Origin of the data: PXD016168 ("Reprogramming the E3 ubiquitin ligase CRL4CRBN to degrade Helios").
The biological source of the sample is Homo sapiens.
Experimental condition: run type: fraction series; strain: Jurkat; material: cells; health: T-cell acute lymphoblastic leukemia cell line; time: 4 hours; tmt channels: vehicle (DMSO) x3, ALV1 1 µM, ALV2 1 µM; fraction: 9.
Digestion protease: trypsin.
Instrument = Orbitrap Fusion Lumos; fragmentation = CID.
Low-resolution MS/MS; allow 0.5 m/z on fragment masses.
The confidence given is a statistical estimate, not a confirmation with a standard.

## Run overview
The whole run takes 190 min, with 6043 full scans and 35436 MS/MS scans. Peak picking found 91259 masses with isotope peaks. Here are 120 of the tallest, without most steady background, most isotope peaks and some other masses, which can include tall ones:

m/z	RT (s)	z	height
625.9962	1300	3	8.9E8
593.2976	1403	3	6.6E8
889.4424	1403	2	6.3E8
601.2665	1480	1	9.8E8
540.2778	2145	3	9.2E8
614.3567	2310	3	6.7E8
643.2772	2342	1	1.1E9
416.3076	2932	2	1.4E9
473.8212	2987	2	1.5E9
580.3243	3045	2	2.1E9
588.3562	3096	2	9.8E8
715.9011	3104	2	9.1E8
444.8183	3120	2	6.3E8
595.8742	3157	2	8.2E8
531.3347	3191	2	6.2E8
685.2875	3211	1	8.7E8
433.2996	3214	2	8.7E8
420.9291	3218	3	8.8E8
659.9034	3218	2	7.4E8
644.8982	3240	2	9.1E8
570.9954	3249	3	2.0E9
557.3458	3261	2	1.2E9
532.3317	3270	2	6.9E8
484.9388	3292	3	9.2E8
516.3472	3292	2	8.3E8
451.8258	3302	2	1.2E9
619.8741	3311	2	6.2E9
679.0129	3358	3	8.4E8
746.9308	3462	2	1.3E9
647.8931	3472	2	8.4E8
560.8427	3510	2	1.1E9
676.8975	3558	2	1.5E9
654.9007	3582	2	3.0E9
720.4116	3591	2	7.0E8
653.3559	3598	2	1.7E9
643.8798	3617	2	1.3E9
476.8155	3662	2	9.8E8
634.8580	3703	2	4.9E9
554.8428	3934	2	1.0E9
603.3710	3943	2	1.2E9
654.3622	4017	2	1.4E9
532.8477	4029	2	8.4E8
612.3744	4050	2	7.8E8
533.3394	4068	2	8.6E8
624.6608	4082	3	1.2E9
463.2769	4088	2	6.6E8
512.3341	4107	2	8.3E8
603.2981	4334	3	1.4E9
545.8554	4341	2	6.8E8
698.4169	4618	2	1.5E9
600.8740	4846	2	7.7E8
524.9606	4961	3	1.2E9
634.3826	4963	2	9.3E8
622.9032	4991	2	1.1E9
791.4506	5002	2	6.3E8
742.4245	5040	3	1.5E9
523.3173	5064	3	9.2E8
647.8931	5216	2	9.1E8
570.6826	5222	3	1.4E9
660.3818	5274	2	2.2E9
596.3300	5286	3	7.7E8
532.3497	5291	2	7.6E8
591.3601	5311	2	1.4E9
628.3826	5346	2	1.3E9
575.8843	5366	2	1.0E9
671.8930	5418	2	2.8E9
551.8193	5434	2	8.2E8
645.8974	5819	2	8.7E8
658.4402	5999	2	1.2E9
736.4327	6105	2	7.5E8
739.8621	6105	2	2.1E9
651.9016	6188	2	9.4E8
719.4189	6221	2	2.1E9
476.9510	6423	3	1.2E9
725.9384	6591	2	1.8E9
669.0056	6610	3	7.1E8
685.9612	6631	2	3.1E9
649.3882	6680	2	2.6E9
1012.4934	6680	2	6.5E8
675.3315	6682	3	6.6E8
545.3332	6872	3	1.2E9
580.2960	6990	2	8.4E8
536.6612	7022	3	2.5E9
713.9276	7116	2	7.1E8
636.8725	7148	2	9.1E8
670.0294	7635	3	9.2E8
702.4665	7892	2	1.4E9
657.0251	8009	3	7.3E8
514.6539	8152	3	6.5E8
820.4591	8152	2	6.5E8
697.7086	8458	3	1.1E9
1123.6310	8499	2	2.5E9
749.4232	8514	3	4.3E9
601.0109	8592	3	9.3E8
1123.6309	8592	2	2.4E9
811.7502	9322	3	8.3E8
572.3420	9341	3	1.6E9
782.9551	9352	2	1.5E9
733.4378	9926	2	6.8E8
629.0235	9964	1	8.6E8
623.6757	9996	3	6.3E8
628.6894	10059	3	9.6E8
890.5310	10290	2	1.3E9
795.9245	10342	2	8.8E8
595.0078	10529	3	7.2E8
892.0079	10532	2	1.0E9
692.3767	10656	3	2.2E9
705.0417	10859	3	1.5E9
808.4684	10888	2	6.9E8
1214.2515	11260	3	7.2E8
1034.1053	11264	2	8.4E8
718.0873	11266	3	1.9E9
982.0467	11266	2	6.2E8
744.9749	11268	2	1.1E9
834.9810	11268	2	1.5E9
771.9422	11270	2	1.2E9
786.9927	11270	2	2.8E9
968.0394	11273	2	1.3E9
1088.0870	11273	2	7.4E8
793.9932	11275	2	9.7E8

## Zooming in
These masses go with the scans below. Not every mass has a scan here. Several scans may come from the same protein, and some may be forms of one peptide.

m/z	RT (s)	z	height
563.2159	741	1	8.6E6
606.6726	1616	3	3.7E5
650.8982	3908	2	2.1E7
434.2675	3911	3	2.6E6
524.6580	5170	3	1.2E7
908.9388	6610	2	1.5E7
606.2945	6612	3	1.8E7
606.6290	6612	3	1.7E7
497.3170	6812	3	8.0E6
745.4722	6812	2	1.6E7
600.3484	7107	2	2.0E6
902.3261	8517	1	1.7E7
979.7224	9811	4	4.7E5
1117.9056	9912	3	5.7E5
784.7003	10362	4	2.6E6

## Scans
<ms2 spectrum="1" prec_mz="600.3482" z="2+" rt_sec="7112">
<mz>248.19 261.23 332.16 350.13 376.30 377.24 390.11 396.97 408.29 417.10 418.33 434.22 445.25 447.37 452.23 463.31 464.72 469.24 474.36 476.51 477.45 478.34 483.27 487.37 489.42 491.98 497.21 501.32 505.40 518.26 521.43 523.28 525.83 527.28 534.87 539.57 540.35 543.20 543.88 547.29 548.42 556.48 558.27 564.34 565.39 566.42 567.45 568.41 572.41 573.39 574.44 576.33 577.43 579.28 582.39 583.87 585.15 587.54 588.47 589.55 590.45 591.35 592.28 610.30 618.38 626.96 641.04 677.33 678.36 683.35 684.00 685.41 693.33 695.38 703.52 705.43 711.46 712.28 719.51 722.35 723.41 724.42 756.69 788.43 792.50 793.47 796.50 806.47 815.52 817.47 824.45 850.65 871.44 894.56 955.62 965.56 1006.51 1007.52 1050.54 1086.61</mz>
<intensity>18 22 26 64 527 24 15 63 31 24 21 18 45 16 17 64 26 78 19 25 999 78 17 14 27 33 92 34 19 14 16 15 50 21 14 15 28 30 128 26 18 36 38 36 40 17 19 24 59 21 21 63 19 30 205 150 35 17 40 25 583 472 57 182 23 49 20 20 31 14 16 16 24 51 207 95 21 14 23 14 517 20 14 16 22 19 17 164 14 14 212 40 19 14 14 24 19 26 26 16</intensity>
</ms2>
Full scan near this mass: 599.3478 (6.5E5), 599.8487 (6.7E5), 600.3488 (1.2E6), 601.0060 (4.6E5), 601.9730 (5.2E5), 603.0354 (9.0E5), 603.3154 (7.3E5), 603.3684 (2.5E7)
Match: FSDFLLTK[TMT6plex]
Certainty: 0.99
Other possibilities: none
Fragment matches: 376.30 y1 | 477.45 y2 | 590.45 y3 | 703.52 y4 | 850.65 y5 | 965.56 y6 | 350.13 b3 | 497.21 b4 | 610.30 b5 | 723.41 b6 | 824.45 b7 | 572.41 y3-H2O | 332.16 b3-H2O | 705.43 b6-H2O | 806.47 b7-H2O | 469.24 a4 | 582.39 a5 | 695.38 a6 | 377.24 y1 M+1 | 478.34 y2 M+1 | 724.42 b6 M+1

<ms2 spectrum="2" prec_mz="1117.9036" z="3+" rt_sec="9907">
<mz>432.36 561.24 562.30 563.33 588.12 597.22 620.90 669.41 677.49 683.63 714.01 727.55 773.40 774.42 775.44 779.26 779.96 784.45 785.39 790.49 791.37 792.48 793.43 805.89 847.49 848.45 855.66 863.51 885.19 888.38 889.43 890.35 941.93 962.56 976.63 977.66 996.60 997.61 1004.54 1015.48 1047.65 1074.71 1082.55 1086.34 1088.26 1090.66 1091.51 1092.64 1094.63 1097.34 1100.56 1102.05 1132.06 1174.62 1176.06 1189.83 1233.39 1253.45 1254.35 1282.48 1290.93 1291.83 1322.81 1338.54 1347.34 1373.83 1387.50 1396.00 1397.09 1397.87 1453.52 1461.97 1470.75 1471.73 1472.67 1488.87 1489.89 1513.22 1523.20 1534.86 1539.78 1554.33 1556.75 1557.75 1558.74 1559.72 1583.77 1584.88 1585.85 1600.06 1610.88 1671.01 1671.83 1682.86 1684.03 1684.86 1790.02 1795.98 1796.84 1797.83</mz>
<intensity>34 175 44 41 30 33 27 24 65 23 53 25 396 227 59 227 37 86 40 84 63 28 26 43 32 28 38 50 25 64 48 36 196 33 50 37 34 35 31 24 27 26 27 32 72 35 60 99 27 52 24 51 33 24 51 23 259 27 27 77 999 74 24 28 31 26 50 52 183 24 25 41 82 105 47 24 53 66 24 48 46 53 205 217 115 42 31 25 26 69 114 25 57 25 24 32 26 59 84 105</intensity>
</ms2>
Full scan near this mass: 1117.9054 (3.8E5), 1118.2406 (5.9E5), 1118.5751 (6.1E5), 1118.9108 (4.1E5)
Match: [TMT6plex]-VYANIGEDTYDIVIPVK[TMT6plex]DDPDEGEAR
Certainty: 0.99
Other possibilities: none
Fragment matches: 432.36 y4 | 561.24 y5 | 773.40 y7 | 888.38 y8 | 1556.75 y12 | 779.26 y12²⁺ | 885.19 y14²⁺ | 941.93 y15²⁺ | 677.49 b4 | 790.49 b5 | 847.49 b6 | 976.63 b7 | 1091.51 b8 | 1470.75 b11 | 1583.77 b12 | 1682.86 b13 | 1795.98 b14 | 996.60 b16²⁺ | 1539.78 y12-NH3 | 1174.62 b9-H2O | 562.30 y5 M+1 | 774.42 y7 M+1 | 977.66 b7 M+1 | 1557.75 y12 M+1 | 1584.88 b12 M+1 | 1684.03 b13 M+1

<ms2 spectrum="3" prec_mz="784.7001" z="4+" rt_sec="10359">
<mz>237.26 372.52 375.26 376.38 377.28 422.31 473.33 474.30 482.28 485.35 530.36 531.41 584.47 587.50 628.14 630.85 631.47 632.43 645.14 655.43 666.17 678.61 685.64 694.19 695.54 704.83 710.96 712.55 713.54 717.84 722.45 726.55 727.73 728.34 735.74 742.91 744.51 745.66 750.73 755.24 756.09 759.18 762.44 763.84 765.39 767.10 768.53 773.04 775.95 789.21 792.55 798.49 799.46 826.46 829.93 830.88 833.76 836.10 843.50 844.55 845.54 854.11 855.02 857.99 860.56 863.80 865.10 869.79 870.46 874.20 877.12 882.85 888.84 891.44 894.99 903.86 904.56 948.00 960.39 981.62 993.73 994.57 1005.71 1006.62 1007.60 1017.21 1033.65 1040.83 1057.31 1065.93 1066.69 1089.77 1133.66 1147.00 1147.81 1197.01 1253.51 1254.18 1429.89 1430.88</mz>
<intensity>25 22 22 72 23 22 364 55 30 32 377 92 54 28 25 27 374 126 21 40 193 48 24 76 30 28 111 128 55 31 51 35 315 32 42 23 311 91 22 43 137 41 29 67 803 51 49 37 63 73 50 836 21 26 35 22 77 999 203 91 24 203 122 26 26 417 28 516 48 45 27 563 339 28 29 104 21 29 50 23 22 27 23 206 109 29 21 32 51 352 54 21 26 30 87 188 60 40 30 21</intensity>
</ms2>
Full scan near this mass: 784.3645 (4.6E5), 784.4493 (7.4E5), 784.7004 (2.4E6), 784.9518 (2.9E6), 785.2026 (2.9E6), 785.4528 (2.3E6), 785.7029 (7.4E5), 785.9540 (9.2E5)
Match: [TMT6plex]-AALVAGMYPNLVHVDRENLVLTGPK[TMT6plex]
Certainty: 0.99
Other possibilities: none
Fragment matches: 376.38 y1 | 473.33 y2 | 530.36 y3 | 631.47 y4 | 744.51 y5 | 854.11 y13²⁺ | 903.86 y14²⁺ | 1017.21 y16²⁺ | 1065.93 y17²⁺ | 710.96 y17³⁺ | 485.35 b3 | 584.47 b4 | 655.43 b5 | 712.55 b6 | 1006.62 b8 | 666.17 b11²⁺ | 1429.89 b12 | 1033.65 b17²⁺ | 727.73 b18³⁺ | 1197.01 b20²⁺ | 798.49 b20³⁺ | 836.10 b21³⁺ | 869.79 b22³⁺ | 888.84 b23³⁺ | 765.39 y18³⁺ or b19³⁺ | 843.50 b7 or y6 | 377.28 y1 M+1 | 474.30 y2 M+1 | 531.41 y3 M+1 | 632.43 y4 M+1 | 713.54 b6 M+1 | 745.66 y5 M+1 | 1007.60 b8 M+1 | 1430.88 b12 M+1

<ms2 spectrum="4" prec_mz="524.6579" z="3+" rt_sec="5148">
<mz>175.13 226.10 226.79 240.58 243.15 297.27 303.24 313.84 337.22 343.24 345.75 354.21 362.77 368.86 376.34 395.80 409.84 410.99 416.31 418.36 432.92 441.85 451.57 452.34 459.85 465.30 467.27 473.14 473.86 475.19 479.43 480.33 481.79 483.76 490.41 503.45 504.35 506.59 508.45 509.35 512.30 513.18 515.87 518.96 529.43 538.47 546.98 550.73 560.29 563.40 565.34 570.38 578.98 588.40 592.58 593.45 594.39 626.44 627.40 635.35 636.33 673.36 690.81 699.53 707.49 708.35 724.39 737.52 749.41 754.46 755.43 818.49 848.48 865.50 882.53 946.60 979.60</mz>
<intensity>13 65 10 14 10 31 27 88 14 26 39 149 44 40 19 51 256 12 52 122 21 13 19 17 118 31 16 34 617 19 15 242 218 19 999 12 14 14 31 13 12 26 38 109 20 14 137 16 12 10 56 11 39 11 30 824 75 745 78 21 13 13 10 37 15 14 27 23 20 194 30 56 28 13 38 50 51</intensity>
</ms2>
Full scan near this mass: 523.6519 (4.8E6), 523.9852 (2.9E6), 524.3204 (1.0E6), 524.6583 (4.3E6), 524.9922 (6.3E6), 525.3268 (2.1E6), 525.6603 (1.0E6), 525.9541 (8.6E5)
Match: [TMT6plex]-LHLPQQPLLQR
Certainty: 0.99
Other possibilities: none
Fragment matches: 303.24 y2 | 416.31 y3 | 626.44 y5 | 313.84 y5²⁺ | 754.46 y6 | 882.53 y7 | 979.60 y8 | 490.41 y8²⁺ | 546.98 y9²⁺ | 343.24 b1 | 480.33 b2 | 593.45 b3 | 297.27 b3²⁺ | 345.75 b4²⁺ | 818.49 b5 | 409.84 b5²⁺ | 946.60 b6 | 473.86 b6²⁺ | 578.98 b8²⁺ | 635.35 b9²⁺ | 699.53 b10²⁺ | 565.34 a3 | 518.96 prec-H2O³⁺ | 594.39 b3 M+1 | 627.40 y5 M+1 | 755.43 y6 M+1

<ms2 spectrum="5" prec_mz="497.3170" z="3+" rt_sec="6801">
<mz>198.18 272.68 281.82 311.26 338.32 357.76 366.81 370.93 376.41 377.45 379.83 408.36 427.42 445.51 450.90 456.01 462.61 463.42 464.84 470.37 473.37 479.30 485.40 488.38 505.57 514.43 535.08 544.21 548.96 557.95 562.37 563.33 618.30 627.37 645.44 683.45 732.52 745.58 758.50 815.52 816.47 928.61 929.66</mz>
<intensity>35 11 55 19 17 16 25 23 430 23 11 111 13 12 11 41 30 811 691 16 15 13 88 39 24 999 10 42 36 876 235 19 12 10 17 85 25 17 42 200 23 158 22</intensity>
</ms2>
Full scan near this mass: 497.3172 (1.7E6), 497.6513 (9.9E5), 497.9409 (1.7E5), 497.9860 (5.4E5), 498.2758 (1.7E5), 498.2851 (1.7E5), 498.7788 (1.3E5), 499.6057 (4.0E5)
Match: [TMT6plex]-LSQSLGLVSK[TMT6plex]
Certainty: 0.99
Other possibilities: none
Fragment matches: 376.41 y1 | 463.42 y2 | 562.37 y3 | 281.82 y3²⁺ | 732.52 y5 | 366.81 y5²⁺ | 645.44 b4 | 758.50 b5 | 815.52 b6 | 408.36 b6²⁺ | 928.61 b7 | 464.84 b7²⁺ | 514.43 b8²⁺ | 557.95 b9²⁺ | 370.93 b5-H2O²⁺ | 456.01 b7-H2O²⁺ | 505.57 b8-H2O²⁺ | 548.96 b9-H2O²⁺ | 377.45 y1 M+1 | 563.33 y3 M+1 | 816.47 b6 M+1 | 929.66 b7 M+1

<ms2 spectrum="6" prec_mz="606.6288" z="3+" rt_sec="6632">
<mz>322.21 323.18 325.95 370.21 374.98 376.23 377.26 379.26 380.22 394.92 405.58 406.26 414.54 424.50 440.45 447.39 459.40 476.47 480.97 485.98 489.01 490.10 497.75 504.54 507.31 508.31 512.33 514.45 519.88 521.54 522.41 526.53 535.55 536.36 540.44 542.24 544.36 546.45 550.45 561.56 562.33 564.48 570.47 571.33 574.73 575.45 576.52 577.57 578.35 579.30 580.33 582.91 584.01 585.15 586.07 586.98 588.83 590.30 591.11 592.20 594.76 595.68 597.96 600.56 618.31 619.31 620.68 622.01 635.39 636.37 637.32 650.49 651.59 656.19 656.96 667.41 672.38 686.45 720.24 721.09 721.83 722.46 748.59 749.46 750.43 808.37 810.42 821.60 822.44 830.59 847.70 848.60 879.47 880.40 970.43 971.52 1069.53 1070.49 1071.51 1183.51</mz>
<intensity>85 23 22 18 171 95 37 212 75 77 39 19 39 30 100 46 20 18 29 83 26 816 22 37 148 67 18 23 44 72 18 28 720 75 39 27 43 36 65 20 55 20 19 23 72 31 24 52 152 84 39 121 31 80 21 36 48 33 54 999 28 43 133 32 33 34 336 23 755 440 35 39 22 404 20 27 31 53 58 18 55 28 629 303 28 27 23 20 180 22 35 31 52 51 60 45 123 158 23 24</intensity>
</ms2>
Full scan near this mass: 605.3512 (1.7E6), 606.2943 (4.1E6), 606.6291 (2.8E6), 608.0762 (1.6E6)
Match: [TMT6plex]-FSADC[Carbamidomethyl]C[Carbamidomethyl]VLGAQGFR at M+1
Certainty: 0.98
Other possibilities: none
Fragment matches: 322.21 y2 | 379.26 y3 | 507.31 y4 | 578.35 y5 | 635.39 y6 | 374.98 y7²⁺ | 650.49 b4 | 810.42 b5 | 970.43 b6 | 485.98 b6²⁺ | 1069.53 b7 | 535.55 b7²⁺ | 592.20 b8²⁺ | 620.68 b9²⁺ | 656.19 b10²⁺ | 618.31 y6-NH3 | 582.91 b8-H2O²⁺ | 748.59 b12²⁺ or y7 | 380.22 y3 M+1 | 508.31 y4 M+1 | 971.52 b6 M+1

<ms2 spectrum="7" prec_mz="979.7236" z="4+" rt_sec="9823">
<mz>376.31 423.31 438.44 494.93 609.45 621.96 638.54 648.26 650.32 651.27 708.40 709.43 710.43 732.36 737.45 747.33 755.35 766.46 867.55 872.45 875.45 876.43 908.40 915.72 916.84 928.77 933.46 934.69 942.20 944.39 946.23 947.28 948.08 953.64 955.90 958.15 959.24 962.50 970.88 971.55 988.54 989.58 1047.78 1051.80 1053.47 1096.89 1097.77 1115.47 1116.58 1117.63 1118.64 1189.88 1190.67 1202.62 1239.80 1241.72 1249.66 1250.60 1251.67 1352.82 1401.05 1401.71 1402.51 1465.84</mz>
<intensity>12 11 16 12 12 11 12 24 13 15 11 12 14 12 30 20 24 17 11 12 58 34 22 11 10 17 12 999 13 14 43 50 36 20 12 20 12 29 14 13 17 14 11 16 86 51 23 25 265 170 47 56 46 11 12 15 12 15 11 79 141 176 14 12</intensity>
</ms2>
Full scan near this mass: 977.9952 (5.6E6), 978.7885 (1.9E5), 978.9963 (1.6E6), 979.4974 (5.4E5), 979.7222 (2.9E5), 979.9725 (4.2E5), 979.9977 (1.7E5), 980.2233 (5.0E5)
Match: [TMT6plex]-C[Carbamidomethyl]EEVQLQPPEVWSPDPC[Carbamidomethyl]QPHSHDFLTDAIVR
Certainty: 0.90
Other possibilities: none
Fragment matches: 934.69 y8 | 947.28 y16²⁺ | 1053.47 y18²⁺ | 1189.88 y20²⁺ | 1401.05 y24²⁺ | 648.26 b3 | 747.33 b4 | 875.45 b5 | 1116.58 b7 | 876.43 b5 M+1 | 1117.63 b7 M+1

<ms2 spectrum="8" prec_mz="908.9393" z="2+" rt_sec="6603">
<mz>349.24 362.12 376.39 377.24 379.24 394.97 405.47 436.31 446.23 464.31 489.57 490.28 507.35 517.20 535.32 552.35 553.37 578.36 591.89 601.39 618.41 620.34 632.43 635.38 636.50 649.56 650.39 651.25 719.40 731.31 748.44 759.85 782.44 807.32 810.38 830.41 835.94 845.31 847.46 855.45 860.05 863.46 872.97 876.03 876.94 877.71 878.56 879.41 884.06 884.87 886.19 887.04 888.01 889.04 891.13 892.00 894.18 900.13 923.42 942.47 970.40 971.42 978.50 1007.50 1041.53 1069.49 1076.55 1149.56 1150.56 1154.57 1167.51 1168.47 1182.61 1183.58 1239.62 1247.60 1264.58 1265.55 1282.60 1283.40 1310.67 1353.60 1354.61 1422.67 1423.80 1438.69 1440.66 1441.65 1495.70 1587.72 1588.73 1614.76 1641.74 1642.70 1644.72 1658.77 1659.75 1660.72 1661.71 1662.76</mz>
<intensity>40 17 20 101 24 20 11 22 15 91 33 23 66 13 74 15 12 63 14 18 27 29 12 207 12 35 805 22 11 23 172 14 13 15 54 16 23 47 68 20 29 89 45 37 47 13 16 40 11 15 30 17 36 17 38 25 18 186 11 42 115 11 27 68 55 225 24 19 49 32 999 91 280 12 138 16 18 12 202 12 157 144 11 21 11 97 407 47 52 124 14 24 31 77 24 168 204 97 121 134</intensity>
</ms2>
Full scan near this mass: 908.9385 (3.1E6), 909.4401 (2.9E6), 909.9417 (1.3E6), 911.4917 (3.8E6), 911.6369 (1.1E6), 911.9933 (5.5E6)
Match: [TMT6plex]-FSADC[Carbamidomethyl]C[Carbamidomethyl]VLGAQGFR
Certainty: 0.99
Other possibilities: none
Fragment matches: 379.24 y3 | 578.36 y5 | 635.38 y6 | 748.44 y7 | 847.46 y8 | 1007.50 y9 | 1167.51 y10 | 1282.60 y11 | 1353.60 y12 | 1440.66 y13 | 377.24 b1 | 464.31 b2 | 535.32 b3 | 650.39 b4 | 810.38 b5 | 970.40 b6 | 1069.49 b7 | 1182.61 b8 | 1239.62 b9 | 1310.67 b10 | 1438.69 b11 | 1495.70 b12 | 1642.70 b13 | 490.28 y4-NH3 | 618.41 y6-NH3 | 731.31 y7-NH3 | 1150.56 y10-NH3 | 1422.67 y13-H2O | 349.24 a1 | 436.31 a2 | 942.47 a6 | 1041.53 a7 | 1154.57 a8 | 1614.76 a13 | 900.13 prec-H2O²⁺ | 636.50 y6 M+1 | 651.25 b4 M+1 | 971.42 b6 M+1 | 1168.47 y10 M+1 | 1183.58 b8 M+1 | 1283.40 y11 M+1 | 1354.61 y12 M+1 | 1423.80 y13-H2O M+1 | 1441.65 y13 M+1

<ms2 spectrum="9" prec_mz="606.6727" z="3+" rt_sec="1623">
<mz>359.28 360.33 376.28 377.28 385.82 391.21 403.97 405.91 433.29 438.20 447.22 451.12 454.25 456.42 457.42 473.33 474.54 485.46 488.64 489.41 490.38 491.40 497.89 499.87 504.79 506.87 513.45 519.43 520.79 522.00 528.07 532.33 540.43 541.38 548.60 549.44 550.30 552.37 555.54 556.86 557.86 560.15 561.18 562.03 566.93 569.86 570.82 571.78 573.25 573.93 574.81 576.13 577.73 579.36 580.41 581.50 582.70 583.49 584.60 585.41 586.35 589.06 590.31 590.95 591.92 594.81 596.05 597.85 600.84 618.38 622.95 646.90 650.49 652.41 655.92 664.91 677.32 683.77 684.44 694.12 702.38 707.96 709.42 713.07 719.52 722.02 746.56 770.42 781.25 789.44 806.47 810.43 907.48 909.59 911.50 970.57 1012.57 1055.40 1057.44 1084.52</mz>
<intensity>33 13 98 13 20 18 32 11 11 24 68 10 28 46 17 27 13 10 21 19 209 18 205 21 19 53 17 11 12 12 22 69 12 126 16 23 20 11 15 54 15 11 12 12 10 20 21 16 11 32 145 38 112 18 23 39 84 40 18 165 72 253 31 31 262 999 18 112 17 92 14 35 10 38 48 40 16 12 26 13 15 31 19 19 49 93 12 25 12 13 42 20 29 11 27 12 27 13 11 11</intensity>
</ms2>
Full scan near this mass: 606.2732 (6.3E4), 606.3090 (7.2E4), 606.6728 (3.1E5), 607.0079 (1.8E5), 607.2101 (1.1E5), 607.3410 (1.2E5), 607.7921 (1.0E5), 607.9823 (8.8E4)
Match: [TMT6plex]-EPPVGTTTSTQNK[TMT6plex]
Certainty: 0.99
Other possibilities: none
Fragment matches: 376.28 y1 | 490.38 y2 | 618.38 y3 | 719.52 y4 | 806.47 y5 | 907.48 y6 | 454.25 y6²⁺ | 652.41 b4 | 810.43 b6 | 911.50 b7 | 1012.57 b8 | 506.87 b8²⁺ | 664.91 b11²⁺ | 722.02 b12²⁺ | 473.33 y2-NH3 | 574.81 y9-H2O²⁺ | 497.89 b8-H2O²⁺ | 541.38 b9-H2O²⁺ | 591.92 b10-H2O²⁺ | 655.92 b11-H2O²⁺ | 377.28 y1 M+1 | 491.40 y2 M+1

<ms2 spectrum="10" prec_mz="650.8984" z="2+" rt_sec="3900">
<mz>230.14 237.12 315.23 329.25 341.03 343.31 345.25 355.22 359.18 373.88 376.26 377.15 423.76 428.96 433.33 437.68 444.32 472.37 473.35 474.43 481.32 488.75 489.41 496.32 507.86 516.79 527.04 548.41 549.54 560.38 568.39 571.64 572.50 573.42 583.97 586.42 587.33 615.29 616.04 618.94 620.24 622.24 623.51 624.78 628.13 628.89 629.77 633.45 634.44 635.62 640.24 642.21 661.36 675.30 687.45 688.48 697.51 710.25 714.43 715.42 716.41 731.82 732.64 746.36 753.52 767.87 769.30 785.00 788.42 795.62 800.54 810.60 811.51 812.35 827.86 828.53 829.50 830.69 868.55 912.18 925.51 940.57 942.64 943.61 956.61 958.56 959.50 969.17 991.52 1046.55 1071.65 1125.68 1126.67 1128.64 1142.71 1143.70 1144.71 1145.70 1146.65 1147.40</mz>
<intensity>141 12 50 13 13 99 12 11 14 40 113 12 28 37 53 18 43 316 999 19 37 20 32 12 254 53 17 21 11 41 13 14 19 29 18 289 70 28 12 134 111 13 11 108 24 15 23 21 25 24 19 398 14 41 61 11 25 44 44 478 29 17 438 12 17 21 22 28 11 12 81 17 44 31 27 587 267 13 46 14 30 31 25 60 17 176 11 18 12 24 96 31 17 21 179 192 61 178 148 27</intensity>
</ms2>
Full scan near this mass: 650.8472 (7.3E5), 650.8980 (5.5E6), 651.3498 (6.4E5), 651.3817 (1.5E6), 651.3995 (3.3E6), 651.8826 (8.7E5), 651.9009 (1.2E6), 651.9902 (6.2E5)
Match: [TMT6plex]-LENEIPK[TMT6plex]
Certainty: 0.85
Other possibilities: [TMT6plex]-LDEQLPK[TMT6plex] (0.10)
Another sequence also explains some of the peaks.
Fragment matches (top candidate): 376.26 y1 | 473.35 y2 | 829.50 y5 | 958.56 y6 | 343.31 b1 | 472.37 b2 | 828.53 b5 | 925.51 b6 | 940.57 y6-H2O | 315.23 a1 | 444.32 a2 | 687.45 a4 | 800.54 a5 | 586.42 y3 or b3 | 715.42 y4 or b4 | 642.21 prec-H2O²⁺ | 377.15 y1 M+1 | 474.43 y2 M+1 | 830.69 y5 M+1 | 959.50 y6 M+1

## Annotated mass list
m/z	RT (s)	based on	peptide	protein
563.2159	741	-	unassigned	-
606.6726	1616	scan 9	[TMT6plex]-EPPVGTTTSTQNK[TMT6plex]	ZBTB33
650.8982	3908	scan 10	[TMT6plex]-LENEIPK[TMT6plex]	ZBTB33
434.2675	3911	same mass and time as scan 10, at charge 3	[TMT6plex]-LENEIPK[TMT6plex]	ZBTB33
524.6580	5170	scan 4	[TMT6plex]-LHLPQQPLLQR	TRIM41
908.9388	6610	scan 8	[TMT6plex]-FSADC[Carbamidomethyl]C[Carbamidomethyl]VLGAQGFR	TRIM41
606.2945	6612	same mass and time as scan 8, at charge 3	[TMT6plex]-FSADC[Carbamidomethyl]C[Carbamidomethyl]VLGAQGFR	TRIM41
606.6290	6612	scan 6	[TMT6plex]-FSADC[Carbamidomethyl]C[Carbamidomethyl]VLGAQGFR at M+1	TRIM41
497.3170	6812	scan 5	[TMT6plex]-LSQSLGLVSK[TMT6plex]	YTHDC2
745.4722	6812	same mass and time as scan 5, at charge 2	[TMT6plex]-LSQSLGLVSK[TMT6plex]	YTHDC2
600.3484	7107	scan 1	FSDFLLTK[TMT6plex]	YTHDC2
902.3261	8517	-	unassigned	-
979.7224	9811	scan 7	[TMT6plex]-C[Carbamidomethyl]EEVQLQPPEVWSPDPC[Carbamidomethyl]QPHSHDFLTDAIVR	TRIM41
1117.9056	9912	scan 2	[TMT6plex]-VYANIGEDTYDIVIPVK[TMT6plex]DDPDEGEAR	ZBTB33
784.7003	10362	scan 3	[TMT6plex]-AALVAGMYPNLVHVDRENLVLTGPK[TMT6plex]	YTHDC2

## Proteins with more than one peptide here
- Scans 1, 3 and 5: 3 peptides of 3'-5' RNA helicase YTHDC2 (YTHDC2, Q9H6S0). These scans cover residues 81-90, 324-331 and 973-997 of its 1430 residues.
- Scans 2, 9 and 10: 3 peptides of Transcriptional regulator Kaiso (ZBTB33, Q86T24). These scans cover residues 433-465 and 624-636 of its 672 residues.
- Scans 4, 6, 7 and 8: 3 peptides of E3 ubiquitin-protein ligase TRIM41 (TRIM41, Q8WV44). These scans cover residues 389-419, 469-482 and 537-547 of its 630 residues.